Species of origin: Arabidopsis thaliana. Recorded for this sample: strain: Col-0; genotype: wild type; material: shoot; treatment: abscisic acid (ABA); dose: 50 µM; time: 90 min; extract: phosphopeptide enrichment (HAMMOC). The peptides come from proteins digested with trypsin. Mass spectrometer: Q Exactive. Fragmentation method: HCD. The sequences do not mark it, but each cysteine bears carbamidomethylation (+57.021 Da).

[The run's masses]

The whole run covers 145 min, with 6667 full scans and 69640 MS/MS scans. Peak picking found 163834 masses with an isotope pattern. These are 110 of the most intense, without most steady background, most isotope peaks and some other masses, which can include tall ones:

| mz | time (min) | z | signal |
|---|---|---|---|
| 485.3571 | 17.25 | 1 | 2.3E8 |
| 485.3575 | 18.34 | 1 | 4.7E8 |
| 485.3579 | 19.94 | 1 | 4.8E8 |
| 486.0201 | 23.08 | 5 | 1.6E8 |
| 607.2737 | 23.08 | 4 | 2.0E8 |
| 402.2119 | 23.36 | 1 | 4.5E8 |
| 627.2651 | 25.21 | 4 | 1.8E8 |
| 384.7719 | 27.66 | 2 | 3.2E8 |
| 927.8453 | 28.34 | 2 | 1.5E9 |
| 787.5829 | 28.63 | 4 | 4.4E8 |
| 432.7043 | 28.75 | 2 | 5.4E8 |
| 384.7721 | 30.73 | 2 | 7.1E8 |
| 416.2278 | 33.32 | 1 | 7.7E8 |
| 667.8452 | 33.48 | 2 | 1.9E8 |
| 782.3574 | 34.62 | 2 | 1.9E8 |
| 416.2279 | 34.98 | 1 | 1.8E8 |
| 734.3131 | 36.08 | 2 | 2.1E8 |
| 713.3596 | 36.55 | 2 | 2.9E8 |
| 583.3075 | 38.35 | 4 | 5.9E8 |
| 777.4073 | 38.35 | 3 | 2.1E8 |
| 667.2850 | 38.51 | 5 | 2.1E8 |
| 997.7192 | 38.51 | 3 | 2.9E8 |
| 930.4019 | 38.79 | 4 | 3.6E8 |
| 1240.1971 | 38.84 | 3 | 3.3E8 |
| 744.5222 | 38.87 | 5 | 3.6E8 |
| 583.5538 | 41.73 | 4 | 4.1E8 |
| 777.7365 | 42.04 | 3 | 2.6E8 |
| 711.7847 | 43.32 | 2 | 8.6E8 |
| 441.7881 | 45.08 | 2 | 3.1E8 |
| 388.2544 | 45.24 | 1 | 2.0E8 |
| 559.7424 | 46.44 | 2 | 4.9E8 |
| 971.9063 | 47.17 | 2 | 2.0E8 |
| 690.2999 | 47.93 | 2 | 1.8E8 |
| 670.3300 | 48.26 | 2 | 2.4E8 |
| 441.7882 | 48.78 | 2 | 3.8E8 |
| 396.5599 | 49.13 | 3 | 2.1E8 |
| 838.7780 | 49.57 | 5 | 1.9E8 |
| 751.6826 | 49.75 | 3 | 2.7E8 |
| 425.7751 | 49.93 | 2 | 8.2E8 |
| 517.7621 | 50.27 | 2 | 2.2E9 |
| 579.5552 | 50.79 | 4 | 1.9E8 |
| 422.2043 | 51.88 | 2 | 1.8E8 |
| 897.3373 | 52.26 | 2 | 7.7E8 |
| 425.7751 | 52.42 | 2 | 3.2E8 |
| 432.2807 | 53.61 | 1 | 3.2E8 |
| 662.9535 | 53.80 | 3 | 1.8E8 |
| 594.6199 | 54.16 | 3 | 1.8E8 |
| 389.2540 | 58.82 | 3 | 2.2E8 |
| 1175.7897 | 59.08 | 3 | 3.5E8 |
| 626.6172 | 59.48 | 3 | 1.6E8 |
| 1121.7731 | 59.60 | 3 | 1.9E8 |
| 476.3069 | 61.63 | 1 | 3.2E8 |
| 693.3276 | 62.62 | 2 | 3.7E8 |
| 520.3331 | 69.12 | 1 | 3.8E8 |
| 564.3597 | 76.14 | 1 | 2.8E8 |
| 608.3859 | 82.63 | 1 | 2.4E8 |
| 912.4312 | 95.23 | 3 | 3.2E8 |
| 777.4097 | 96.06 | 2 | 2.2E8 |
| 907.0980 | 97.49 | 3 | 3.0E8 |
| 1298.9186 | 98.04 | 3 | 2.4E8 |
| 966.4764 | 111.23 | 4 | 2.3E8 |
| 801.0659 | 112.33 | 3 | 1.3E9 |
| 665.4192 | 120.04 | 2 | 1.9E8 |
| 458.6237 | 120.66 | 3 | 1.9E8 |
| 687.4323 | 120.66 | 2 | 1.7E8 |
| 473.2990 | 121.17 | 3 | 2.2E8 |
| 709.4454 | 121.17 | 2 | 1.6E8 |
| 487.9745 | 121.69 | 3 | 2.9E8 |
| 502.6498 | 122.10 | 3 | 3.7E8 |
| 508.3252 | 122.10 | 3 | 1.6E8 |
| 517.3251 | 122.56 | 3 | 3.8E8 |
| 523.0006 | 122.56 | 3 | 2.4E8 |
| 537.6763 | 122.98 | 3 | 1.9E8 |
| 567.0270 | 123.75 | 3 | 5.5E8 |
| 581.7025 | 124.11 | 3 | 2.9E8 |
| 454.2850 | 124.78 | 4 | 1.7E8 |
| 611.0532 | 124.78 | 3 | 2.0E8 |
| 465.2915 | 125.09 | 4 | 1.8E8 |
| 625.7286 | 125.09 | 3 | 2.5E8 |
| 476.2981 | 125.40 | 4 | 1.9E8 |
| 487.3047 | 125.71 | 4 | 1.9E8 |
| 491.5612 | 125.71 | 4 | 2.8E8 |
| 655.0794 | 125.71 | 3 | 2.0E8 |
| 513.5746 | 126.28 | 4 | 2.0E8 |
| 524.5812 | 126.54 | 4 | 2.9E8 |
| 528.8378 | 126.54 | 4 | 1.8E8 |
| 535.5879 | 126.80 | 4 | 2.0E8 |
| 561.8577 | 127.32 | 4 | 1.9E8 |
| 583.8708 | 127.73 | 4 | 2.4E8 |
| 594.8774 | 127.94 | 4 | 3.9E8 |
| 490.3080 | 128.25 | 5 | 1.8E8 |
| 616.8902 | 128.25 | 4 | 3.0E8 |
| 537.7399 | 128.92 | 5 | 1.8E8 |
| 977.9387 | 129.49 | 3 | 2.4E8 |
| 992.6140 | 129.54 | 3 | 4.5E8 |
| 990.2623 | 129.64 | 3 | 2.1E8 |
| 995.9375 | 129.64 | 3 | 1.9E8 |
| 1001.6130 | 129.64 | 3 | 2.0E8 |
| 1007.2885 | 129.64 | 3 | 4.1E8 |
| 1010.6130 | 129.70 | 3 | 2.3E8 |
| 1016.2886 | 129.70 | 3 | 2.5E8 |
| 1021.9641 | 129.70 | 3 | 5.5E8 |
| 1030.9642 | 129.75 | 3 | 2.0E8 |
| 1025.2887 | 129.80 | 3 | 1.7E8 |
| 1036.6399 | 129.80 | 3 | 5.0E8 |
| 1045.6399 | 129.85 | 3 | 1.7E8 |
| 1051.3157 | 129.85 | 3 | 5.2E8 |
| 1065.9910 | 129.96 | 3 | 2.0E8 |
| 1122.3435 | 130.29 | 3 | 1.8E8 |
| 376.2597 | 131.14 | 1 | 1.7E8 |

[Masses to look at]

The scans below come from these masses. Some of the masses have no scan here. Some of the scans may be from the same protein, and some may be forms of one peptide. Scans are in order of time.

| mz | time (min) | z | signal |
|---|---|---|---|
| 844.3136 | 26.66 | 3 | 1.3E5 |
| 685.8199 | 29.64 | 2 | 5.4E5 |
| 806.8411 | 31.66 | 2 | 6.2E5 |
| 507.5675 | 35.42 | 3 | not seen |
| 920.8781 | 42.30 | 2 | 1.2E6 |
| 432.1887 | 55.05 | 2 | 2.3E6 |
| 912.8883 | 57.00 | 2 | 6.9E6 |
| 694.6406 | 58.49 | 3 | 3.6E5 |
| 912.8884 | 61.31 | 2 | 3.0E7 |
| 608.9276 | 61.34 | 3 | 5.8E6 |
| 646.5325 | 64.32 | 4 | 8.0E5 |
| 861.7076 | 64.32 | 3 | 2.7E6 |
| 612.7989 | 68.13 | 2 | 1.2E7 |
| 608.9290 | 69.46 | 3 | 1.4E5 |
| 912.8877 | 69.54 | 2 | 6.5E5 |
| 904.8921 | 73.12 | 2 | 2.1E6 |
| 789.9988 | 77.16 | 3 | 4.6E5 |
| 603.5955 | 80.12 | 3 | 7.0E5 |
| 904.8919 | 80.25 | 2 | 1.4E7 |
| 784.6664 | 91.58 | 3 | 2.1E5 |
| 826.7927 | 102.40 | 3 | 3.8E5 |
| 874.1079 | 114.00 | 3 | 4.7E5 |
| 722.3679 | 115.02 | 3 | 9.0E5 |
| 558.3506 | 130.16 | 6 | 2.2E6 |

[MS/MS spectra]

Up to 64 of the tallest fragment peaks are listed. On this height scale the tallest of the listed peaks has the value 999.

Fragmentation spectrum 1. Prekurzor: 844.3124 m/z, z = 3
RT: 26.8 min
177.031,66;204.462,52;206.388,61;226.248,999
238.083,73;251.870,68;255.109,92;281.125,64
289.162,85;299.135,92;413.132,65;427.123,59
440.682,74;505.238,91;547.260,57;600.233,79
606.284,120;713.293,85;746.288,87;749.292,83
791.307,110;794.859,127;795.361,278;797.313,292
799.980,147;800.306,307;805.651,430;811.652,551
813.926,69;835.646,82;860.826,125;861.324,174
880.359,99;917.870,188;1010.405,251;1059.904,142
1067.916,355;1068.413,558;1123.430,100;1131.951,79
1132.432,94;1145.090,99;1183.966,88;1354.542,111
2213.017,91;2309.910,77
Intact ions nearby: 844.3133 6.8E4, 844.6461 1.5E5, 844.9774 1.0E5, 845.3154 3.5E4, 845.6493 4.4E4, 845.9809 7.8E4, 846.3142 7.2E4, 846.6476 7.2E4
Peptide candidates:
* S(+79.97)TQN(+0.98)GEINDHDETENCTSENR	probable
Source protein: Enhancer of mRNA-decapping protein 4 (VCS, Q9LTT8)
Peak identities: 289.162 -> y2, 505.238 -> y4, 606.284 -> y5, 880.359 -> y7, 440.682 -> y7++, 746.288 -> y12++, 860.826 -> y14++, 1010.405 -> y17++, 1067.916 -> y18++, 1131.951 -> y19++, 749.292 -> y6-NH3, 1123.430 -> y19-NH3++, 299.135 -> b3-H3PO4, 600.233 -> b6-H3PO4, 811.652 -> precursor-H3PO4+++, 861.324 -> y14++ 13C, 1068.413 -> y18++ 13C

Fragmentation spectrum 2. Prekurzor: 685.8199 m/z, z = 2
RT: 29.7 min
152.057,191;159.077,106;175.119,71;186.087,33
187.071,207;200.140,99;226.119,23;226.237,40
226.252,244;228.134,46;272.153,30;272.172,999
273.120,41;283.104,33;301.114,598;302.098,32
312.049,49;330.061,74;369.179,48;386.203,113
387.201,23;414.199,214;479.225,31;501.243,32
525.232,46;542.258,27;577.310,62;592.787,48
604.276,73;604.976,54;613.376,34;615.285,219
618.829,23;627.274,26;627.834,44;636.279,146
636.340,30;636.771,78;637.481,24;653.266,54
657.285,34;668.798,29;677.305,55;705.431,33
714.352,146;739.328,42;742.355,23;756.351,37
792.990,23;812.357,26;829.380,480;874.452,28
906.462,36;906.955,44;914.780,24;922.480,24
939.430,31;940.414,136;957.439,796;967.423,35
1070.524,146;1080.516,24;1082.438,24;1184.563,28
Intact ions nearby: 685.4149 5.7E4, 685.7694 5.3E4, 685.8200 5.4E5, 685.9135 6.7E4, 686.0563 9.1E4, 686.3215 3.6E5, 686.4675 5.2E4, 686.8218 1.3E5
Peptide candidates:
* DANIQDVNNDPR	secure
Source protein: Enhancer of mRNA-decapping protein 4 (VCS, Q9LTT8)
Peak identities: 175.119 -> y1, 272.172 -> y2, 387.201 -> y3, 501.243 -> y4, 615.285 -> y5, 714.352 -> y6, 829.380 -> y7, 957.439 -> y8, 479.225 -> y8++, 1070.524 -> y9, 1184.563 -> y10, 592.787 -> y10++, 187.071 -> b2, 301.114 -> b3, 414.199 -> b4, 542.258 -> b5, 657.285 -> b6, 756.351 -> b7, 812.357 -> y7-NH3, 939.430 -> y8-H2O, 940.414 -> y8-NH3, 283.104 -> b3-H2O, 525.232 -> b5-NH3, 739.328 -> b7-NH3, 1082.438 -> b10-NH3, 159.077 -> a2, 273.120 -> a3, 386.203 -> a4, 677.305 -> precursor-NH3++, 186.087 -> int. AN, 200.140 -> int. NI-CO, 228.134 -> int. NI

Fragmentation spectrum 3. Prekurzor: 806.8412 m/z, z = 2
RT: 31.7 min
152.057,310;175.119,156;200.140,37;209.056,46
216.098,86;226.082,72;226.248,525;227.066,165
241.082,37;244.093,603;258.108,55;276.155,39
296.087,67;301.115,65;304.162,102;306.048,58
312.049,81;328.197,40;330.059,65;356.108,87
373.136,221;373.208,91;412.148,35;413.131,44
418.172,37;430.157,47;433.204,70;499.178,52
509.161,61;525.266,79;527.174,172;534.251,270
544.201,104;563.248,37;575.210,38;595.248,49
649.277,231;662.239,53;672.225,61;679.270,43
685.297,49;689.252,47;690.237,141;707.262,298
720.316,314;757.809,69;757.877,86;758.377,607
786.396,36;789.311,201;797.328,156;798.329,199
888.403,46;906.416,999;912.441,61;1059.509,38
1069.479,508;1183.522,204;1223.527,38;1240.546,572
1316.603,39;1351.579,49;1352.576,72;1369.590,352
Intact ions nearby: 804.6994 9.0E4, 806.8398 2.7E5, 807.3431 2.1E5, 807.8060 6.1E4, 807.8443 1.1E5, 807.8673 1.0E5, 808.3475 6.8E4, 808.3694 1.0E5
Peptide candidates:
* DQEGNYVSADTEER	secure
Source protein: Leucine--tRNA ligase, chloroplastic/mitochondrial (EMB2369, Q9XEA0)
Peak identities: 175.119 -> y1, 304.162 -> y2, 433.204 -> y3, 534.251 -> y4, 649.277 -> y5, 720.316 -> y6, 906.416 -> y8, 1069.479 -> y9, 1183.522 -> y10, 1240.546 -> y11, 1369.590 -> y12, 685.297 -> y12++, 244.093 -> b2, 373.136 -> b3, 430.157 -> b4, 544.201 -> b5, 707.262 -> b6, 888.403 -> y8-H2O, 1223.527 -> y11-NH3, 1351.579 -> y12-H2O, 226.082 -> b2-H2O, 227.066 -> b2-NH3, 356.108 -> b3-NH3, 412.148 -> b4-H2O, 413.131 -> b4-NH3, 527.174 -> b5-NH3, 689.252 -> b6-H2O, 690.237 -> b6-NH3, 789.311 -> b7-NH3, 216.098 -> a2, 679.270 -> a6, 798.329 -> precursor-NH3++, 258.108 -> int. QE, 301.115 -> int. EGN, 1352.576 -> y12-H2O 13C

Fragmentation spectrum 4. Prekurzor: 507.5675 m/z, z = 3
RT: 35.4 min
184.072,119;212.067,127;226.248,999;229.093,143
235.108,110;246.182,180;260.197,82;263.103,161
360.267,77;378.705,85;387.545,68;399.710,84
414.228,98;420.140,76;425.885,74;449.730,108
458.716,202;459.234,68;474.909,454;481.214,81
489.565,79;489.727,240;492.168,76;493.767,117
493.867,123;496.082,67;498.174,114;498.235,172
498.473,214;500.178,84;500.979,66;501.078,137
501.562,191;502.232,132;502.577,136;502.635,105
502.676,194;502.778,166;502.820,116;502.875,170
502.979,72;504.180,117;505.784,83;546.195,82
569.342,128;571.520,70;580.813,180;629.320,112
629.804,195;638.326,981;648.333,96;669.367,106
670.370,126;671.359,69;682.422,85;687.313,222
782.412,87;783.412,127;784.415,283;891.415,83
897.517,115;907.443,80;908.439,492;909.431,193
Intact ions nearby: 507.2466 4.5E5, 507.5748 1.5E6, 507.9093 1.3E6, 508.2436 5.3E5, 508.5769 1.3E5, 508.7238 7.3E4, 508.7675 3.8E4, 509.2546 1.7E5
Peptide candidates:
* FDS(+79.97)GHSQLAHTLK	probable
* FDSGHS(+79.97)QLAHTLK	outside chance
Too few site-determining ions to place the modification firmly.
Source protein: Enhancer of mRNA-decapping protein 4 (VCS, Q9LTT8)
Peak identities for the leading candidate: 260.197 -> y2, 569.342 -> y5, 682.422 -> y6, 897.517 -> y8, 629.804 -> y11++, 687.313 -> y12++, 263.103 -> b2, 420.140 -> b7++, 580.813 -> y11-H3PO4++, 638.326 -> y12-H3PO4++, 235.108 -> a2, 474.909 -> precursor-H3PO4+++, 501.562 -> precursor-H2O+++

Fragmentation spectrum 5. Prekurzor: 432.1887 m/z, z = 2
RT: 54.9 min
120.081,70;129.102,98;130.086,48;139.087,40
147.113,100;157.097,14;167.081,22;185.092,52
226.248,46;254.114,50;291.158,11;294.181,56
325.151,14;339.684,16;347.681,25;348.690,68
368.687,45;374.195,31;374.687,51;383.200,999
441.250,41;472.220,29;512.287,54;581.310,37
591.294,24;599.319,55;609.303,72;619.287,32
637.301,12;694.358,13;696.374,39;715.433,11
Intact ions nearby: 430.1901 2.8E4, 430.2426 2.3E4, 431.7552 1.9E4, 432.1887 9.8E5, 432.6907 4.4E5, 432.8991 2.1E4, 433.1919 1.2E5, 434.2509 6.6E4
Peptide candidates:
* S(+79.97)PSAFFK	secure
Source protein: Enhancer of mRNA-decapping protein 4 (VCS, Q9LTT8) (or a close relative)
Peak identities: 147.113 -> y1, 294.181 -> y2, 441.250 -> y3, 512.287 -> y4, 599.319 -> y5, 696.374 -> y6, 348.690 -> y6++, 129.102 -> y1-H2O, 130.086 -> y1-NH3, 581.310 -> y5-H2O, 291.158 -> y5-H2O++, 339.684 -> y6-H2O++, 167.081 -> b2-H3PO4, 254.114 -> b3-H3PO4, 325.151 -> b4-H3PO4, 472.220 -> b5-H3PO4, 619.287 -> b6-H3PO4, 383.200 -> precursor-H3PO4++, 157.097 -> int. PS-CO, 185.092 -> int. PS, 120.081 -> immonium F

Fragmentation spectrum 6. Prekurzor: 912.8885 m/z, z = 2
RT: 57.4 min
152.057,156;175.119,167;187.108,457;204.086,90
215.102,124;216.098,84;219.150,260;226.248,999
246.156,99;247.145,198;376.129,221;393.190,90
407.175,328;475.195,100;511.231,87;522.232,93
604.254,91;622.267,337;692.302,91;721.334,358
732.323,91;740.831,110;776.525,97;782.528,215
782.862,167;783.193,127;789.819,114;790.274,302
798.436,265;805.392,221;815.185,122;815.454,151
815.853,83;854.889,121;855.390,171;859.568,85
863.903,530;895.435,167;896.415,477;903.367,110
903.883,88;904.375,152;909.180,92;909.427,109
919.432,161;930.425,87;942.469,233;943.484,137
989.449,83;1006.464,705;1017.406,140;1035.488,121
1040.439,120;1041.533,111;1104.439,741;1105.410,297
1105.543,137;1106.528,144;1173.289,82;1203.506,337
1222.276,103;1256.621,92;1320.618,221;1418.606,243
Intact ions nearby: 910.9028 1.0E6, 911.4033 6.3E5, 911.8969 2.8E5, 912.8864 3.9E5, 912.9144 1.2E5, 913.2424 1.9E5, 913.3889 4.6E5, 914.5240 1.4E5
Peptide candidates:
* VFCSQVSNLST(+79.97)EM(+15.99)AR	uncertain
* VFCSQVSNLS(+79.97)TEM(+15.99)AR	uncertain
Too few site-determining ions to place the modification firmly.
Source protein: Enhancer of mRNA-decapping protein 4 (VCS, Q9LTT8)
Peak identities for the leading candidate: 175.119 -> y1, 246.156 -> y2, 393.190 -> y3, 522.232 -> y4, 790.274 -> y6, 903.367 -> y7, 1017.406 -> y8, 1104.439 -> y9, 1203.506 -> y10, 1418.606 -> y12, 789.819 -> y13++, 247.145 -> b2, 407.175 -> b3, 622.267 -> b5, 721.334 -> b6, 1035.488 -> b9, 692.302 -> y6-H3PO4, 805.392 -> y7-H3PO4, 919.432 -> y8-H3PO4, 1006.464 -> y9-H3PO4, 1040.439 -> y9-CH4SO, 1105.543 -> y10-H3PO4, 1320.618 -> y12-H3PO4, 740.831 -> y13-H3PO4++, 604.254 -> b5-H2O, 219.150 -> a2, 863.903 -> precursor-H3PO4++, 903.883 -> precursor-H2O++, 904.375 -> precursor-NH3++, 187.108 -> int. VS, 216.098 -> int. SQ, 376.129 -> int. CSQ, 475.195 -> int. CSQV

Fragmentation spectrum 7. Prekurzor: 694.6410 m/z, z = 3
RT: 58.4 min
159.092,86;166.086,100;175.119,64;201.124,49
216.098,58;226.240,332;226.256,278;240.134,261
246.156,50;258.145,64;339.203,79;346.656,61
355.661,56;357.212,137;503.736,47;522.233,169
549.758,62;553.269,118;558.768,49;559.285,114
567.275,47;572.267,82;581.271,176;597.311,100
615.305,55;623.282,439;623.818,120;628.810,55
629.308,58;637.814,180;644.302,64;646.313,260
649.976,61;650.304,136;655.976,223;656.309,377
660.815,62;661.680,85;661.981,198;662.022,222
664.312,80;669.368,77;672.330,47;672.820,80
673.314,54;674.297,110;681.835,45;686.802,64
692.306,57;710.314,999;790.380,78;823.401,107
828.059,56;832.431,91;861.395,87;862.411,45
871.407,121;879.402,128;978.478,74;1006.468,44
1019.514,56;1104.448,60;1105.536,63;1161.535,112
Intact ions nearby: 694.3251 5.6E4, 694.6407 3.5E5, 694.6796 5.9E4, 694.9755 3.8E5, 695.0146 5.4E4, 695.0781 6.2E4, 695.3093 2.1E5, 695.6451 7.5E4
Peptide candidates:
* EKVFCSQVS(+79.97)NLSTEM(+15.99)AR	secure
Source protein: Enhancer of mRNA-decapping protein 4 (VCS, Q9LTT8)
Peak identities: 175.119 -> y1, 246.156 -> y2, 522.233 -> y4, 623.282 -> y5, 710.314 -> y6, 355.661 -> y6++, 823.401 -> y7, 1104.448 -> y9, 258.145 -> b2, 357.212 -> b3, 664.312 -> b5, 879.402 -> b7, 978.478 -> b8, 686.802 -> b11++, 559.285 -> y5-CH4SO, 646.313 -> y6-CH4SO, 692.306 -> y6-H2O, 346.656 -> y6-H2O++, 1006.468 -> y9-H3PO4, 503.736 -> y9-H3PO4++, 1105.536 -> y10-H3PO4, 553.269 -> y10-H3PO4++, 660.815 -> y12-H3PO4++, 240.134 -> b2-H2O, 339.203 -> b3-H2O, 861.395 -> b7-H2O, 1161.535 -> b10-H3PO4, 581.271 -> b10-H3PO4++, 637.814 -> b11-H3PO4++, 661.981 -> precursor-H3PO4+++, 201.124 -> int. LS, 216.098 -> int. SQ

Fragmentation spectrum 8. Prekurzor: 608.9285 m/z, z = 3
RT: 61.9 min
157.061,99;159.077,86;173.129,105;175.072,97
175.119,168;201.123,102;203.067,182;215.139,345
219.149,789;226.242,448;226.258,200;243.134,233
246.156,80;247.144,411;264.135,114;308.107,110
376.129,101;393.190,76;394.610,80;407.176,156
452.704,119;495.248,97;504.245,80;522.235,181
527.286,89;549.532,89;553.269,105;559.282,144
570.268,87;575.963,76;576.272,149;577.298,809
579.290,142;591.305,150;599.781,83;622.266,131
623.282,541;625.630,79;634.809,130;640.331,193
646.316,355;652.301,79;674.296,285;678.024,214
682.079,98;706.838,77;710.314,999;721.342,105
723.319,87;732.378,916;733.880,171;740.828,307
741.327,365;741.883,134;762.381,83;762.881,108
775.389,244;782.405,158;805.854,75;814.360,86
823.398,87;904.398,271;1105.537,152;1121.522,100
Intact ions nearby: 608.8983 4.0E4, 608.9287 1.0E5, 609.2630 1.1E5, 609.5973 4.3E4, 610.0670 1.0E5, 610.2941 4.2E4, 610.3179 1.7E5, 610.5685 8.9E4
Against scan 7, this peptide measures about 257.14 Da lighter. Recurring here: scan 7's y1, y2, y4, y5, y6 and y7. Shifted by that mass: that scan's b5 to 407.176 (b3 here), b7 to 622.266 (b5 here).
Peptide candidates:
* VFCSQVS(+79.97)NLSTEM(+15.99)AR	secure
Source protein: Enhancer of mRNA-decapping protein 4 (VCS, Q9LTT8)
Peak identities: 175.119 -> y1, 246.156 -> y2, 393.190 -> y3, 522.235 -> y4, 623.282 -> y5, 710.314 -> y6, 823.398 -> y7, 247.144 -> b2, 407.176 -> b3, 622.266 -> b5, 559.282 -> y5-CH4SO, 646.316 -> y6-CH4SO, 1105.537 -> y10-H3PO4, 553.269 -> y10-H3PO4++, 740.828 -> y13-H3PO4++, 814.360 -> y14-H3PO4++, 904.398 -> b8-H3PO4, 219.149 -> a2, 576.272 -> precursor-H3PO4+++, 376.129 -> int. CSQ, 741.327 -> y13-H3PO4++ 13C

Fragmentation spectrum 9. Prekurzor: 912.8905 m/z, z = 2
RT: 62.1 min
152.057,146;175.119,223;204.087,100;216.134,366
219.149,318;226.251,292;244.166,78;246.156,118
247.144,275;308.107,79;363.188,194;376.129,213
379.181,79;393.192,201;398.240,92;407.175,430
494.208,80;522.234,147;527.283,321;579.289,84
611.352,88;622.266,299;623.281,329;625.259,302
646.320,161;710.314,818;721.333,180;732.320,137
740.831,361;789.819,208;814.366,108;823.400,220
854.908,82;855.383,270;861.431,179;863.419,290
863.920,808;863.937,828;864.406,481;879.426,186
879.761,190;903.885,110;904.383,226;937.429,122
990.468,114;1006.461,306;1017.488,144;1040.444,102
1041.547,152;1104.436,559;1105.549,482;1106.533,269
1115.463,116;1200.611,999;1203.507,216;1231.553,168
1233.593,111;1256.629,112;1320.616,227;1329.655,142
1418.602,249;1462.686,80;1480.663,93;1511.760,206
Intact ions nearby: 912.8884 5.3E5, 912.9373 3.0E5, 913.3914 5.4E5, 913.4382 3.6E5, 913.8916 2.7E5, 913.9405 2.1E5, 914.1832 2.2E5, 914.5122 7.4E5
Same neutral mass as scan 8, in a different charge state and at about the same time. Shared peaks include that scan's b5, y1, y2, y3, y4, y5, y6 and y7.
Peptide candidates:
* VFCSQVS(+79.97)NLSTEM(+15.99)AR	secure
Source protein: Enhancer of mRNA-decapping protein 4 (VCS, Q9LTT8)
Peak identities: 175.119 -> y1, 246.156 -> y2, 393.192 -> y3, 522.234 -> y4, 623.281 -> y5, 710.314 -> y6, 823.400 -> y7, 1104.436 -> y9, 1203.507 -> y10, 1418.602 -> y12, 789.819 -> y13++, 247.144 -> b2, 407.175 -> b3, 494.208 -> b4, 622.266 -> b5, 721.333 -> b6, 1115.463 -> b9, 646.320 -> y6-CH4SO, 1006.461 -> y9-H3PO4, 1040.444 -> y9-CH4SO, 1233.593 -> y11-H3PO4, 1320.616 -> y12-H3PO4, 1480.663 -> y13-H3PO4, 740.831 -> y13-H3PO4++, 814.366 -> y14-H3PO4++, 1017.488 -> b9-H3PO4, 219.149 -> a2, 379.181 -> a3, 903.885 -> precursor-H2O++, 308.107 -> int. FC, 376.129 -> int. CSQ, 904.383 -> precursor-H2O++ 13C

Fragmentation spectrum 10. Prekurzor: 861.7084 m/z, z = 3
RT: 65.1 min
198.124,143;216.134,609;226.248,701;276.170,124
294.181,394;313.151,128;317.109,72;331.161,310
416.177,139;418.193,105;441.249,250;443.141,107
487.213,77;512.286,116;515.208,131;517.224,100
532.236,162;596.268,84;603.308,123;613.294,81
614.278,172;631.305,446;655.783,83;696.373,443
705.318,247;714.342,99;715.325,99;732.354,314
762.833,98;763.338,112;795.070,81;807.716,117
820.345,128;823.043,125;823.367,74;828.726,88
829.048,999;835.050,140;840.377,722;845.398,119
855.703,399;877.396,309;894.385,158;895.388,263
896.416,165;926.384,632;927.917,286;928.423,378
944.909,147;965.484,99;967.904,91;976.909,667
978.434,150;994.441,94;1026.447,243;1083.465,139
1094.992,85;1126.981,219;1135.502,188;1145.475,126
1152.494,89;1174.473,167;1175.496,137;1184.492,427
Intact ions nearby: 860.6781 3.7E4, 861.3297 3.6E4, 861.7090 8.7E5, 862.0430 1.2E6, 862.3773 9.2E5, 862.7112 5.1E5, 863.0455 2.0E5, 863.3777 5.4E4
Against scan 5, the neutral mass is about 1719.74 Da heavier. Shared peaks include that scan's y2, y3, y4 and y6.
Peptide candidates:
* SKDSNVTPDDDVSGM(+15.99)RS(+79.97)PSAFFK	favoured
* SKDSNVTPDDDVS(+79.97)GM(+15.99)RSPSAFFK	outside chance
Too few site-determining ions to place the modification firmly.
Source protein: Enhancer of mRNA-decapping protein 4 (VCS, Q9LTT8)
Peak identities for the leading candidate: 294.181 -> y2, 441.249 -> y3, 512.286 -> y4, 696.373 -> y6, 655.783 -> y11++, 705.318 -> y12++, 762.833 -> y13++, 820.345 -> y14++, 926.384 -> y16++, 976.909 -> y17++, 1026.447 -> y18++, 1083.465 -> y19++, 1126.981 -> y20++, 1184.492 -> y21++, 216.134 -> b2, 331.161 -> b3, 418.193 -> b4, 532.236 -> b5, 631.305 -> b6, 732.354 -> b7, 1145.475 -> b21++, 276.170 -> y2-H2O, 877.396 -> y16-H3PO4++, 894.385 -> y16-CH4SO++, 927.917 -> y17-H3PO4++, 944.909 -> y17-CH4SO++, 967.904 -> y17-H2O++, 994.441 -> y18-CH4SO++, 1135.502 -> y21-H3PO4++, 1152.494 -> y21-CH4SO++, 1175.496 -> y21-H2O++, 198.124 -> b2-H2O, 313.151 -> b3-H2O, 515.208 -> b5-NH3, 613.294 -> b6-H2O, 614.278 -> b6-NH3, 714.342 -> b7-H2O, 715.325 -> b7-NH3, 895.388 -> b17-H3PO4++, 603.308 -> a6, 829.048 -> precursor-H3PO4+++, 840.377 -> precursor-CH4SO+++, 855.703 -> precursor-H2O+++, 317.109 -> int. DSN, 416.177 -> int. DSNV, 443.141 -> int. PDDD, 763.338 -> y13++ 13C, 928.423 -> y17-H3PO4++ 13C

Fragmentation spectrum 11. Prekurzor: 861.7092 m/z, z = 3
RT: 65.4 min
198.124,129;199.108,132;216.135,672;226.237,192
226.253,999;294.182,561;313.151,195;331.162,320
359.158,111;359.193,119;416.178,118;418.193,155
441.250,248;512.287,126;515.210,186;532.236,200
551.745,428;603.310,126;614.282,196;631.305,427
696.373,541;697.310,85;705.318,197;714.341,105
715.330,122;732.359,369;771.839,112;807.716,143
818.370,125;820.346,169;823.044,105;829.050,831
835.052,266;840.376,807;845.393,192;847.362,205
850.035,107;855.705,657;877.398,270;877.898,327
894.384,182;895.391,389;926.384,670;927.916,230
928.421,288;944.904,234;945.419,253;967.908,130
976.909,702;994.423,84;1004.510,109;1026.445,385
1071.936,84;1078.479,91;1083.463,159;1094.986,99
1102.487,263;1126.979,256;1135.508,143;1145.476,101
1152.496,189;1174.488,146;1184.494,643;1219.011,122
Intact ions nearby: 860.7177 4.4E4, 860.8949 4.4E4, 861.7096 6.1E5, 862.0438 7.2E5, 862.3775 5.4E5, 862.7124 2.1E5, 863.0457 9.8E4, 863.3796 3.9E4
Relative to scan 5, this peptide measures about 1719.74 Da heavier. Recurring here: scan 5's y2, y3, y4 and y6.
Peptide candidates:
* SKDSNVTPDDDVSGM(+15.99)RS(+79.97)PSAFFK	probable
* SKDSNVTPDDDVS(+79.97)GM(+15.99)RSPSAFFK	outside chance
Too few site-determining ions to place the modification firmly.
Source protein: Enhancer of mRNA-decapping protein 4 (VCS, Q9LTT8)
Peak identities for the leading candidate: 294.182 -> y2, 441.250 -> y3, 512.287 -> y4, 696.373 -> y6, 705.318 -> y12++, 820.346 -> y14++, 926.384 -> y16++, 976.909 -> y17++, 1026.445 -> y18++, 1083.463 -> y19++, 1126.979 -> y20++, 1184.494 -> y21++, 216.135 -> b2, 331.162 -> b3, 418.193 -> b4, 532.236 -> b5, 631.305 -> b6, 732.359 -> b7, 1174.488 -> b11, 1071.936 -> b20++, 1145.476 -> b21++, 1219.011 -> b22++, 877.398 -> y16-H3PO4++, 894.384 -> y16-CH4SO++, 927.916 -> y17-H3PO4++, 944.904 -> y17-CH4SO++, 967.908 -> y17-H2O++, 1094.986 -> y20-CH4SO++, 1135.508 -> y21-H3PO4++, 1152.496 -> y21-CH4SO++, 198.124 -> b2-H2O, 199.108 -> b2-NH3, 313.151 -> b3-H2O, 515.210 -> b5-NH3, 614.282 -> b6-NH3, 714.341 -> b7-H2O, 715.330 -> b7-NH3, 895.391 -> b17-H3PO4++, 603.310 -> a6, 829.050 -> precursor-H3PO4+++, 840.376 -> precursor-CH4SO+++, 855.705 -> precursor-H2O+++, 359.158 -> int. DVSG, 416.178 -> int. DSNV, 877.898 -> y16-H3PO4++ 13C, 928.421 -> y17-H3PO4++ 13C

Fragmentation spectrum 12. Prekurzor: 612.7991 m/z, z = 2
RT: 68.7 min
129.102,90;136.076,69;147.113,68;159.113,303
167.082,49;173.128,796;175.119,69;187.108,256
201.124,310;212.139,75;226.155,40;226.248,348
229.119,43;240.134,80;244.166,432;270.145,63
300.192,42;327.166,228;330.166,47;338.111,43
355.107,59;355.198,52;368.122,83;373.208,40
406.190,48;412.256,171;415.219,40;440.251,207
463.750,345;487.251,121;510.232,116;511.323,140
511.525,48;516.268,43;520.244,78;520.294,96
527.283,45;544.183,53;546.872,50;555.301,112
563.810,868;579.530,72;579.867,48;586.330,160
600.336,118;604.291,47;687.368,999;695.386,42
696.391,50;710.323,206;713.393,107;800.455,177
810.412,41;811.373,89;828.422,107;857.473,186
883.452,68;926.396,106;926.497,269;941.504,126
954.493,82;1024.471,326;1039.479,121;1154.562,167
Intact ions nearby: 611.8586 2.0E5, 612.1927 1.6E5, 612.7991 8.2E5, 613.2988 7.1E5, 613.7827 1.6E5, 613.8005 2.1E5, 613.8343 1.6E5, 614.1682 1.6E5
Peptide candidates:
* SLS(+79.97)GISLNEPK	secure
Source protein: hypothetical protein (AT9943_LOCUS15273, A0A7G2EYQ5)
Peak identities: 147.113 -> y1, 244.166 -> y2, 373.208 -> y3, 487.251 -> y4, 600.336 -> y5, 687.368 -> y6, 800.455 -> y7, 857.473 -> y8, 1024.471 -> y9, 201.124 -> b2, 368.122 -> b3, 129.102 -> y1-H2O, 226.155 -> y2-H2O, 355.198 -> y3-H2O, 926.497 -> y9-H3PO4, 463.750 -> y9-H3PO4++, 520.294 -> y10-H3PO4++, 270.145 -> b3-H3PO4, 327.166 -> b4-H3PO4, 440.251 -> b5-H3PO4, 527.283 -> b6-H3PO4, 883.452 -> b9-H3PO4, 173.128 -> a2, 563.810 -> precursor-H3PO4++, 338.111 -> int. LS(+79.97)G

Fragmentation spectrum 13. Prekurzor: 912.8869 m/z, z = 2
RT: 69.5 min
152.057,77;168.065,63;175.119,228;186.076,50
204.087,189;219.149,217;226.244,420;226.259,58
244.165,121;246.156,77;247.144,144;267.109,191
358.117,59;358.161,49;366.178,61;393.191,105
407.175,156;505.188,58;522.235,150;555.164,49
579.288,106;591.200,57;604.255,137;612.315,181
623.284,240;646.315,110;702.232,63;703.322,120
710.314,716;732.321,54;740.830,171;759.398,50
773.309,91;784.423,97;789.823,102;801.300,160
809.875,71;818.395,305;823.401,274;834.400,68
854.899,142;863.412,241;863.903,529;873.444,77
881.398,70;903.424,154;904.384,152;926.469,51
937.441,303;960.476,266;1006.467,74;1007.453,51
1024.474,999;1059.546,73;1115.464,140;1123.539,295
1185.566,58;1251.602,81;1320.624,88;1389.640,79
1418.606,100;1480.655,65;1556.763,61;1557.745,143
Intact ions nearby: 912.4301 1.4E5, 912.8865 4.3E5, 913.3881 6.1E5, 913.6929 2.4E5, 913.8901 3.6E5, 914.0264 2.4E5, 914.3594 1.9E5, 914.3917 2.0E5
The same neutral mass as scan 8, at another charge, but 8 min later. A modification may sit on another residue here, which would move the fragments between the two sites. The peaks in common include that scan's b3, y1, y2, y3, y4, y5, y6 and y7.
Peptide candidates:
* VFCS(+79.97)QVSNLSTEM(+15.99)AR	secure
Source protein: Enhancer of mRNA-decapping protein 4 (VCS, Q9LTT8)
Peak identities: 175.119 -> y1, 246.156 -> y2, 393.191 -> y3, 522.235 -> y4, 623.284 -> y5, 710.314 -> y6, 823.401 -> y7, 937.441 -> y8, 1024.474 -> y9, 1123.539 -> y10, 1251.602 -> y11, 1418.606 -> y12, 789.823 -> y13++, 247.144 -> b2, 407.175 -> b3, 702.232 -> b5, 801.300 -> b6, 1115.464 -> b9, 646.315 -> y6-CH4SO, 759.398 -> y7-CH4SO, 873.444 -> y8-CH4SO, 960.476 -> y9-CH4SO, 1006.467 -> y9-H2O, 1007.453 -> y9-NH3, 1059.546 -> y10-CH4SO, 1320.624 -> y12-H3PO4, 1480.655 -> y13-H3PO4, 740.830 -> y13-H3PO4++, 604.255 -> b5-H3PO4, 703.322 -> b6-H3PO4, 219.149 -> a2, 773.309 -> a6, 863.903 -> precursor-H3PO4++, 555.164 -> int. CS(+79.97)QV

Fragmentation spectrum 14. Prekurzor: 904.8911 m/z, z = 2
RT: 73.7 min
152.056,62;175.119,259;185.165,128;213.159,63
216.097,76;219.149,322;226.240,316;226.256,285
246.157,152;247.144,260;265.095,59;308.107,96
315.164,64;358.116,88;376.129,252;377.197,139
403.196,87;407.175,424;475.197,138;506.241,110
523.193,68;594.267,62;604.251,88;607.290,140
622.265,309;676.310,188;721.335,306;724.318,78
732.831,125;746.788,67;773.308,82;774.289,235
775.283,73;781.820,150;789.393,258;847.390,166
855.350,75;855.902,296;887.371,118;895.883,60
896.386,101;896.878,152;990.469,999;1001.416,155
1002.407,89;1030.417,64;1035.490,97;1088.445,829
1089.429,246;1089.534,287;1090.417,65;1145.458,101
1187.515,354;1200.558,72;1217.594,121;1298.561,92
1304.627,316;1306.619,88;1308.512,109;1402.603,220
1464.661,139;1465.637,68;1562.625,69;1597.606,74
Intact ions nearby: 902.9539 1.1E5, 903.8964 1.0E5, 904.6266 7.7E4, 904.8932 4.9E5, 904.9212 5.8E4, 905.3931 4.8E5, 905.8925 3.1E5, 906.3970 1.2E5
Compared with scan 13, the neutral mass is about 15.99 Da lighter. Shared peaks include that scan's b2, b3, y1 and y2. Moved by the same mass, divided by the ion's charge: scan 13's y3 to 377.197, y4 to 506.241, y5 to 607.290, y12 to 1402.603, y13++ to 781.820.
Peptide candidates:
* VFCSQVSNLS(+79.97)TEMAR	probable
Source protein: Enhancer of mRNA-decapping protein 4 (VCS, Q9LTT8)
Peak identities: 175.119 -> y1, 246.157 -> y2, 377.197 -> y3, 506.241 -> y4, 607.290 -> y5, 774.289 -> y6, 887.371 -> y7, 1001.416 -> y8, 1088.445 -> y9, 1187.515 -> y10, 594.267 -> y10++, 1402.603 -> y12, 1562.625 -> y13, 781.820 -> y13++, 855.350 -> y14++, 247.144 -> b2, 407.175 -> b3, 622.265 -> b5, 721.335 -> b6, 1035.490 -> b9, 676.310 -> y6-H3PO4, 789.393 -> y7-H3PO4, 990.469 -> y9-H3PO4, 1089.534 -> y10-H3PO4, 1217.594 -> y11-H3PO4, 1304.627 -> y12-H3PO4, 1464.661 -> y13-H3PO4, 732.831 -> y13-H3PO4++, 773.308 -> y13-NH3++, 604.251 -> b5-H2O, 1465.637 -> b13-H3PO4, 219.149 -> a2, 855.902 -> precursor-H3PO4++, 895.883 -> precursor-H2O++, 216.097 -> int. SQ, 308.107 -> int. FC, 315.164 -> int. SQV, 358.116 -> int. CSQ-H2O, 376.129 -> int. CSQ, 475.197 -> int. CSQV, 896.386 -> precursor-H2O++ 13C

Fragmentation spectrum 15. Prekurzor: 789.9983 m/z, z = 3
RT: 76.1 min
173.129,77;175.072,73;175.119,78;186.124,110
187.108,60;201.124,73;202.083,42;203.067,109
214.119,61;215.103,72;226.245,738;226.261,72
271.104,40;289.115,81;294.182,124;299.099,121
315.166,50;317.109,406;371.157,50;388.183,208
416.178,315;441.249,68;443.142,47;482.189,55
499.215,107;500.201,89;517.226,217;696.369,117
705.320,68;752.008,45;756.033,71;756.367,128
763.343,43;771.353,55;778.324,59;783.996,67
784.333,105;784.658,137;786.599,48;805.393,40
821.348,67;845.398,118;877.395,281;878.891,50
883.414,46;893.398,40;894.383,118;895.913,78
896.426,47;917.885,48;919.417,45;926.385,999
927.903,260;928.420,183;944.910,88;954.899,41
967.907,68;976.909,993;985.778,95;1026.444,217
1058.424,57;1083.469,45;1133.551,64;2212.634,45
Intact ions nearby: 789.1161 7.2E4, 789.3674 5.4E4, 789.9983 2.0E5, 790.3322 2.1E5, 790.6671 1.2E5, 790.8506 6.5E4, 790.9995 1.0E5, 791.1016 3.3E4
Against scan 11, the neutral mass is about 215.13 Da lighter. Recurring here: that scan's y2, y3, y6, y12++, y16++, y17++, y18++ and y19++. Moved by the same mass: scan 11's b4 to 203.067 (b2 here), b5 to 317.109 (b3 here), b6 to 416.178 (b4 here), b7 to 517.226 (b5 here).
Peptide candidates:
* DSNVTPDDDVSGM(+15.99)RS(+79.97)PSAFFK	favoured
* DSNVTPDDDVS(+79.97)GM(+15.99)RSPSAFFK	outside chance
Too few site-determining ions to place the modification firmly.
Source protein: Enhancer of mRNA-decapping protein 4 (VCS, Q9LTT8)
Peak identities for the leading candidate: 294.182 -> y2, 441.249 -> y3, 696.369 -> y6, 705.320 -> y12++, 926.385 -> y16++, 976.909 -> y17++, 1026.444 -> y18++, 1083.469 -> y19++, 203.067 -> b2, 317.109 -> b3, 416.178 -> b4, 517.226 -> b5, 1058.424 -> b10, 771.353 -> y14-H3PO4++, 877.395 -> y16-H3PO4++, 894.383 -> y16-CH4SO++, 944.910 -> y17-CH4SO++, 967.907 -> y17-H2O++, 299.099 -> b3-H2O, 499.215 -> b5-H2O, 500.201 -> b5-NH3, 175.072 -> a2, 289.115 -> a3, 388.183 -> a4, 783.996 -> precursor-H2O+++, 173.129 -> int. VT-CO, 186.124 -> int. NV-CO, 187.108 -> int. VS, 201.124 -> int. VT, 202.083 -> int. SN, 214.119 -> int. NV, 215.103 -> int. DV, 315.166 -> int. NVT, 443.142 -> int. PDDD, 784.333 -> precursor-H2O+++ 13C

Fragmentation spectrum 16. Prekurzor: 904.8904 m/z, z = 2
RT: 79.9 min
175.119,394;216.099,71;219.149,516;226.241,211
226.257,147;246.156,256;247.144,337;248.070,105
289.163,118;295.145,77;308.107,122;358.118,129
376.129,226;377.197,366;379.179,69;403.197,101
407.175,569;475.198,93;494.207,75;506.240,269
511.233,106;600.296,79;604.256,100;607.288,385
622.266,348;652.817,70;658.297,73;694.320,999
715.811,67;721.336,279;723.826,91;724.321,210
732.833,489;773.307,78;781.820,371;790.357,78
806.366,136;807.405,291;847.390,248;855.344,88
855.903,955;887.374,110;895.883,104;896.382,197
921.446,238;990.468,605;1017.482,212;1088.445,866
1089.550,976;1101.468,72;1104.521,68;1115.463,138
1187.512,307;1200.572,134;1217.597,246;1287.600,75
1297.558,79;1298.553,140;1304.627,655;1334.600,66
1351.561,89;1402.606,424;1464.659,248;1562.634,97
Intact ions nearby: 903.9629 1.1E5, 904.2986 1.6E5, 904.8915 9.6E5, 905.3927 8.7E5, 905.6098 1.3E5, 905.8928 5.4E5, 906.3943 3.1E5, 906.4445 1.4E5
The same precursor as scan 14, but 6 min later. A modification may sit on another residue here, which would move the fragments between the two sites. Shared peaks include that scan's y3, y4, y5, y9, y10, y12, y13 and y13++.
Peptide candidates:
* VFCSQVS(+79.97)NLSTEMAR	secure
Source protein: Enhancer of mRNA-decapping protein 4 (VCS, Q9LTT8)
Peak identities: 175.119 -> y1, 246.156 -> y2, 377.197 -> y3, 506.240 -> y4, 607.288 -> y5, 694.320 -> y6, 807.405 -> y7, 921.446 -> y8, 1088.445 -> y9, 1187.512 -> y10, 1402.606 -> y12, 1562.634 -> y13, 781.820 -> y13++, 247.144 -> b2, 407.175 -> b3, 494.207 -> b4, 622.266 -> b5, 721.336 -> b6, 1115.463 -> b9, 990.468 -> y9-H3PO4, 1217.597 -> y11-H3PO4, 1297.558 -> y11-H2O, 1298.553 -> y11-NH3, 1304.627 -> y12-H3PO4, 652.817 -> y12-H3PO4++, 1464.659 -> y13-H3PO4, 732.833 -> y13-H3PO4++, 773.307 -> y13-NH3++, 806.366 -> y14-H3PO4++, 604.256 -> b5-H2O, 790.357 -> b7-H3PO4, 1017.482 -> b9-H3PO4, 1104.521 -> b10-H3PO4, 1334.600 -> b12-H3PO4, 219.149 -> a2, 379.179 -> a3, 855.903 -> precursor-H3PO4++, 895.883 -> precursor-H2O++, 896.382 -> precursor-NH3++, 216.099 -> int. SQ, 248.070 -> int. CS, 308.107 -> int. FC, 358.118 -> int. CSQ-H2O, 376.129 -> int. CSQ, 475.198 -> int. CSQV

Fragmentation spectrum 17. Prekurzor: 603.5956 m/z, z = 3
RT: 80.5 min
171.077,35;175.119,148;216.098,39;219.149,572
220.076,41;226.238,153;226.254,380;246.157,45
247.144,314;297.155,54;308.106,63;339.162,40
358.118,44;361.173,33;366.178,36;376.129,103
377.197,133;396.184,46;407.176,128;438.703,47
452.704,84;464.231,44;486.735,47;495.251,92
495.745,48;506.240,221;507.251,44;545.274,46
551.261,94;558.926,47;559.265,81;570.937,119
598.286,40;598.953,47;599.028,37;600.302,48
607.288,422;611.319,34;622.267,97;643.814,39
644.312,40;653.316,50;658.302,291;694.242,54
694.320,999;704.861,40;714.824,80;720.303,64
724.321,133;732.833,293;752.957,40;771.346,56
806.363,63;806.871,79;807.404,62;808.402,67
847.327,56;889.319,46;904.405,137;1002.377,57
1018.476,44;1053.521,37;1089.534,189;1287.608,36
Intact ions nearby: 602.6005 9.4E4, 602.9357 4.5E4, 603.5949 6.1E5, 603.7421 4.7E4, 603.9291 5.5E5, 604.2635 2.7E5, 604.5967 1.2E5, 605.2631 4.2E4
Same neutral mass as scan 16, at another charge. The peaks in common include that scan's b5, y1, y2, y3, y4, y5, y6 and y7.
Peptide candidates:
* VFCSQVS(+79.97)NLSTEMAR	secure
Source protein: Enhancer of mRNA-decapping protein 4 (VCS, Q9LTT8)
Peak identities: 175.119 -> y1, 246.157 -> y2, 377.197 -> y3, 506.240 -> y4, 607.288 -> y5, 694.320 -> y6, 807.404 -> y7, 247.144 -> b2, 407.176 -> b3, 622.267 -> b5, 1002.377 -> b8, 1089.534 -> y10-H3PO4, 545.274 -> y10-H3PO4++, 732.833 -> y13-H3PO4++, 806.363 -> y14-H3PO4++, 904.405 -> b8-H3PO4, 219.149 -> a2, 570.937 -> precursor-H3PO4+++, 216.098 -> int. SQ, 308.106 -> int. FC, 358.118 -> int. CSQ-H2O, 376.129 -> int. CSQ, 806.871 -> y14-H3PO4++ 13C

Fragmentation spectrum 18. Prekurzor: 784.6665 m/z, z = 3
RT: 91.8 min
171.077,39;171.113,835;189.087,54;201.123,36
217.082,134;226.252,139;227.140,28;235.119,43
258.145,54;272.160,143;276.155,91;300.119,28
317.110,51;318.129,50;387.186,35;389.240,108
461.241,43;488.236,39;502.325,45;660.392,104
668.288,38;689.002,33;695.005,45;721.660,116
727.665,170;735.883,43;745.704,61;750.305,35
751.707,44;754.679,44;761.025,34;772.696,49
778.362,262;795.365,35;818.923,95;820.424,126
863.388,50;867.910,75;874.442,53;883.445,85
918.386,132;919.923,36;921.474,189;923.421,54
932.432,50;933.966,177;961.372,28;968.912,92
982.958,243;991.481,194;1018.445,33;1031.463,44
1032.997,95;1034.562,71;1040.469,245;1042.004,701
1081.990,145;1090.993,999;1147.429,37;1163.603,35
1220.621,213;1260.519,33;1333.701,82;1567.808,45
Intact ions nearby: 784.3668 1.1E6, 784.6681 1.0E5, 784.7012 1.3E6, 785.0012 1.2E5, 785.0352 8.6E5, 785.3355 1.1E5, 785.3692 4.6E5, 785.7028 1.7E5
Peptide candidates:
* DSNVTPDDDVSGMRS(+79.97)PSAFFK	outside chance
* DSNVTPDDDVSGMRSPS(+79.97)AFFK	outside chance
* DSNVTPDDDVS(+79.97)GMRSPSAFFK	outside chance
Too few site-determining ions to place the modification firmly.
Source protein: Enhancer of mRNA-decapping protein 4 (VCS, Q9LTT8), if the peptide is right
Peak identities for the leading candidate: 918.386 -> y16++, 968.912 -> y17++, 1018.445 -> y18++, 317.110 -> b3, 919.923 -> y17-H3PO4++

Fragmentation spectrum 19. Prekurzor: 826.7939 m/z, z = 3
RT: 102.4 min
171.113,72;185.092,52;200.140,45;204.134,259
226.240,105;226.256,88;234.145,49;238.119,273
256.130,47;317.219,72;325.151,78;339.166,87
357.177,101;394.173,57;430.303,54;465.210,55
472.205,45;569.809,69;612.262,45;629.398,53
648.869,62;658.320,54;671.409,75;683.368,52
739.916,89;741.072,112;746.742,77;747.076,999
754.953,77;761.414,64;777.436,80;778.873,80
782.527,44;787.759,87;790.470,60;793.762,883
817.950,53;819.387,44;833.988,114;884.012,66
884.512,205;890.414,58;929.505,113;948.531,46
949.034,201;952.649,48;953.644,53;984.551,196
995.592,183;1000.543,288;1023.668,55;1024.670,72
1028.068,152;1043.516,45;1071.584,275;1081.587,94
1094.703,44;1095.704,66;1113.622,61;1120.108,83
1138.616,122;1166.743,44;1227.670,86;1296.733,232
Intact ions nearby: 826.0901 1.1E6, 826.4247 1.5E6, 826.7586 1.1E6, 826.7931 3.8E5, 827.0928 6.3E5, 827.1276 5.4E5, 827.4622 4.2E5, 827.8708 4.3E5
Peptide candidates:
* AVSIKPEAGVEGLNIADNAAQLIGK	probable
Source protein: Cysteine synthase, chloroplastic/chromoplastic (OASB, P47999)
Peak identities: 204.134 -> y2, 317.219 -> y3, 430.303 -> y4, 629.398 -> y6, 929.505 -> y9, 1000.543 -> y10, 1113.622 -> y11, 1227.670 -> y12, 171.113 -> b2, 1081.587 -> b11, 1138.616 -> b12, 569.809 -> b12++, 683.368 -> b14++, 739.916 -> b15++

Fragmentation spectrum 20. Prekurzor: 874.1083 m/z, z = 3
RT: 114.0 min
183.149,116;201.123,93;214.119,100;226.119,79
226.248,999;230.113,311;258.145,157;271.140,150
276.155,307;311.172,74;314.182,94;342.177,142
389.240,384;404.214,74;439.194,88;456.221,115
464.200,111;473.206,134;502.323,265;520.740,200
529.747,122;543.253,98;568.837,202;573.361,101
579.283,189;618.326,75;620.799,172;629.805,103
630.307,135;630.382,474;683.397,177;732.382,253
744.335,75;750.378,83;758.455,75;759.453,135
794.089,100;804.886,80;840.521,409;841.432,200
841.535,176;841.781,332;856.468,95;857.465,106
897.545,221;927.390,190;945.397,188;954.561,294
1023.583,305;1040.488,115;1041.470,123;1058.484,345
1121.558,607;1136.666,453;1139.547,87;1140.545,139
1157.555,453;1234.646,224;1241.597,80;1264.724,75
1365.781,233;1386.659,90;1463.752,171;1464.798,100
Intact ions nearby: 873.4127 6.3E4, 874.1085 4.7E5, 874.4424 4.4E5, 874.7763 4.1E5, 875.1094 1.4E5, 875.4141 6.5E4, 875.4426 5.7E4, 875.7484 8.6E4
Peptide candidates:
* AAAGANSGGSNSLVTQLS(+79.97)GGPLGALLEK	secure
Source protein: Enhancer of mRNA-decapping protein 4 (VCS, Q9LTT8)
Peak identities: 276.155 -> y2, 389.240 -> y3, 502.323 -> y4, 573.361 -> y5, 630.382 -> y6, 840.521 -> y8, 897.545 -> y9, 954.561 -> y10, 1121.558 -> y11, 1234.646 -> y12, 1463.752 -> y14, 732.382 -> y14++, 214.119 -> b3, 271.140 -> b4, 342.177 -> b5, 456.221 -> b6, 543.253 -> b7, 945.397 -> b12, 1058.484 -> b13, 1157.555 -> b14, 1386.659 -> b16, 258.145 -> y2-H2O, 1023.583 -> y11-H3PO4, 1136.666 -> y12-H3PO4, 568.837 -> y12-H3PO4++, 1264.724 -> y13-H3PO4, 1365.781 -> y14-H3PO4, 683.397 -> y14-H3PO4++, 439.194 -> b6-NH3, 927.390 -> b12-H2O, 1041.470 -> b13-NH3, 1139.547 -> b14-H2O, 314.182 -> a5, 201.123 -> int. SL, 230.113 -> int. TQ

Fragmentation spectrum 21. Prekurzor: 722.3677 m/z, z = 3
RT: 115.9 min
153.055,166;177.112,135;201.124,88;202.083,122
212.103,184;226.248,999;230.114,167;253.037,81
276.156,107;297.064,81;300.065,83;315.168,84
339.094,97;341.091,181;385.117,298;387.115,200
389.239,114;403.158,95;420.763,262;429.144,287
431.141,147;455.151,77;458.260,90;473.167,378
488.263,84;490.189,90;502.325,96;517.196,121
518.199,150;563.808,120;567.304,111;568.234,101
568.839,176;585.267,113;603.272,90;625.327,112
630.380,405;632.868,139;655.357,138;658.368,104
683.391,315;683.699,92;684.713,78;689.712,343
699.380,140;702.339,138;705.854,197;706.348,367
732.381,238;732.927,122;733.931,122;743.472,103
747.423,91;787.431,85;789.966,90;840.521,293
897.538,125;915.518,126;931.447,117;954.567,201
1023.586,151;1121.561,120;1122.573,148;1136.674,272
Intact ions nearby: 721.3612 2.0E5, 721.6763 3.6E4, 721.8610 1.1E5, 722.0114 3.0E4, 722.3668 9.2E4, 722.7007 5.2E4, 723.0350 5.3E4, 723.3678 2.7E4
Compared with scan 20, this peptide measures about 455.22 Da lighter. Shared peaks include scan 20's y3, y4, y6, y8, y9, y10, y11 and y14++. Shifted by that mass: that scan's b13 to 603.272 (b7 here), b14 to 702.339 (b8 here), b16 to 931.447 (b10 here).
Peptide candidates:
* SGGSNSLVTQLS(+79.97)GGPLGALLEK	secure
Source protein: Enhancer of mRNA-decapping protein 4 (VCS, Q9LTT8)
Peak identities: 276.156 -> y2, 389.239 -> y3, 502.325 -> y4, 630.380 -> y6, 743.472 -> y7, 840.521 -> y8, 420.763 -> y8++, 897.538 -> y9, 954.567 -> y10, 1121.561 -> y11, 732.381 -> y14++, 202.083 -> b3, 403.158 -> b5, 490.189 -> b6, 603.272 -> b7, 702.339 -> b8, 931.447 -> b10, 1023.586 -> y11-H3PO4, 1136.674 -> y12-H3PO4, 568.839 -> y12-H3PO4++, 632.868 -> y13-H3PO4++, 683.391 -> y14-H3PO4++, 732.927 -> y15-H3PO4++, 473.167 -> b6-NH3, 585.267 -> b7-H2O, 689.712 -> precursor-H3PO4+++, 201.124 -> int. SL, 212.103 -> int. GGP, 230.114 -> int. TQ, 315.168 -> int. NSL, 1122.573 -> y11 13C

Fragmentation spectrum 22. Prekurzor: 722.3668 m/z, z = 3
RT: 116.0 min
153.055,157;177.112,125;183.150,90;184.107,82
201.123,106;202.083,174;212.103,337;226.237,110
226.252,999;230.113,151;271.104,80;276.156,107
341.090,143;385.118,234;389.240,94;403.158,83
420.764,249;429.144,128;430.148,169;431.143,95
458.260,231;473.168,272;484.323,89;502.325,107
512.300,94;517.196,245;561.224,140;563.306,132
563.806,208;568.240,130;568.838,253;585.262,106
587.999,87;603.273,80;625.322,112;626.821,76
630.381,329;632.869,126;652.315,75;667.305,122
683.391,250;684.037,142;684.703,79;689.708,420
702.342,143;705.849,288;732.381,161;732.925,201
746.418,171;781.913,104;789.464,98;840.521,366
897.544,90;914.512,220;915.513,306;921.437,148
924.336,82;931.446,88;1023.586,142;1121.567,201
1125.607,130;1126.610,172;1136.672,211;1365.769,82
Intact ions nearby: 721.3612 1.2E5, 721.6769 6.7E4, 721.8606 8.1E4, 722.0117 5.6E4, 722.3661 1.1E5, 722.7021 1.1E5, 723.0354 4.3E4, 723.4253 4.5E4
The same precursor as scan 21 and at about the same time. Recurring here: scan 21's y3, y4, y6, y8, y8++, y9, y11 and y14++.
Peptide candidates:
* SGGSNSLVTQLS(+79.97)GGPLGALLEK	secure
Source protein: Enhancer of mRNA-decapping protein 4 (VCS, Q9LTT8)
Peak identities: 276.156 -> y2, 389.240 -> y3, 502.325 -> y4, 630.381 -> y6, 840.521 -> y8, 420.764 -> y8++, 897.544 -> y9, 1121.567 -> y11, 732.381 -> y14++, 781.913 -> y15++, 202.083 -> b3, 403.158 -> b5, 603.273 -> b7, 702.342 -> b8, 931.446 -> b10, 1023.586 -> y11-H3PO4, 512.300 -> y11-H3PO4++, 1136.672 -> y12-H3PO4, 568.838 -> y12-H3PO4++, 632.869 -> y13-H3PO4++, 1365.769 -> y14-H3PO4, 683.391 -> y14-H3PO4++, 732.925 -> y15-H3PO4++, 789.464 -> y16-H3PO4++, 271.104 -> b4-H2O, 473.168 -> b6-NH3, 585.262 -> b7-H2O, 689.708 -> precursor-H3PO4+++, 201.123 -> int. SL, 212.103 -> int. GGP, 230.113 -> int. TQ

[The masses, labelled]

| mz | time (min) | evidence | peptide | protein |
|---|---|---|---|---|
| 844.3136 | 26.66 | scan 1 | S(+79.97)TQN(+0.98)GEINDHDETENCTSENR | VCS |
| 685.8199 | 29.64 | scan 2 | DANIQDVNNDPR | VCS |
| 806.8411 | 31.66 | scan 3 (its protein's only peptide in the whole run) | DQEGNYVSADTEER | EMB2369 (rests on one peptide) |
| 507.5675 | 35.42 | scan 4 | FDS(+79.97)GHSQLAHTLK (site uncertain) | VCS |
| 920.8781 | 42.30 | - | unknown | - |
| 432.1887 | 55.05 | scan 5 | S(+79.97)PSAFFK | VCS (or a close relative) |
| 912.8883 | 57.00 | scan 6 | VFCSQVSNLST(+79.97)EM(+15.99)AR (site uncertain) | VCS |
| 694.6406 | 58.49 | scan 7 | EKVFCSQVS(+79.97)NLSTEM(+15.99)AR | VCS |
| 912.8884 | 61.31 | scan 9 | VFCSQVS(+79.97)NLSTEM(+15.99)AR | VCS |
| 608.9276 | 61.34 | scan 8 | VFCSQVS(+79.97)NLSTEM(+15.99)AR | VCS |
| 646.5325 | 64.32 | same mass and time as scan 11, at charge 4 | SKDSNVTPDDDVSGM(+15.99)RS(+79.97)PSAFFK (site uncertain) | VCS |
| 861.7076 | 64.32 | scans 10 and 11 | SKDSNVTPDDDVSGM(+15.99)RS(+79.97)PSAFFK (site uncertain) | VCS |
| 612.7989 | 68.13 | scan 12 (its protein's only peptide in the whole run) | SLS(+79.97)GISLNEPK | hypothetical protein (A0A7G2EYQ5) (rests on one peptide) |
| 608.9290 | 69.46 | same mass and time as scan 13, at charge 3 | VFCS(+79.97)QVSNLSTEM(+15.99)AR | VCS |
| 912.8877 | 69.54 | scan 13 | VFCS(+79.97)QVSNLSTEM(+15.99)AR | VCS |
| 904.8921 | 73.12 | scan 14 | VFCSQVSNLS(+79.97)TEMAR | VCS |
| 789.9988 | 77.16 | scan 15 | DSNVTPDDDVSGM(+15.99)RS(+79.97)PSAFFK (site uncertain) | VCS |
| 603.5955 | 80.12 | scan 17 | VFCSQVS(+79.97)NLSTEMAR | VCS |
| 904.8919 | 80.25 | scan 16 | VFCSQVS(+79.97)NLSTEMAR | VCS |
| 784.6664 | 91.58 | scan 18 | DSNVTPDDDVSGMRS(+79.97)PSAFFK (only a guess) | VCS, if the peptide is right |
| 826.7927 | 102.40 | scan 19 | AVSIKPEAGVEGLNIADNAAQLIGK | OASB |
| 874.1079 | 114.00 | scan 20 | AAAGANSGGSNSLVTQLS(+79.97)GGPLGALLEK | VCS |
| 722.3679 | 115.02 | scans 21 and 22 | SGGSNSLVTQLS(+79.97)GGPLGALLEK | VCS |
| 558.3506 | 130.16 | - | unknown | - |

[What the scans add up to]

- Scans 1, 2, 4, 5, 6, 7, 8, 9, 10, 11, 13, 14, 15, 16, 17, 20, 21 and 22: 10 peptides of Enhancer of mRNA-decapping protein 4 (VCS, Q9LTT8). These scans cover residues 720-742, 773-784, 798-835, 1136-1148 and 1176-1203 of its 1344 residues. 1 of the peptides could also come from a close relative. Scan 18 may belong here too.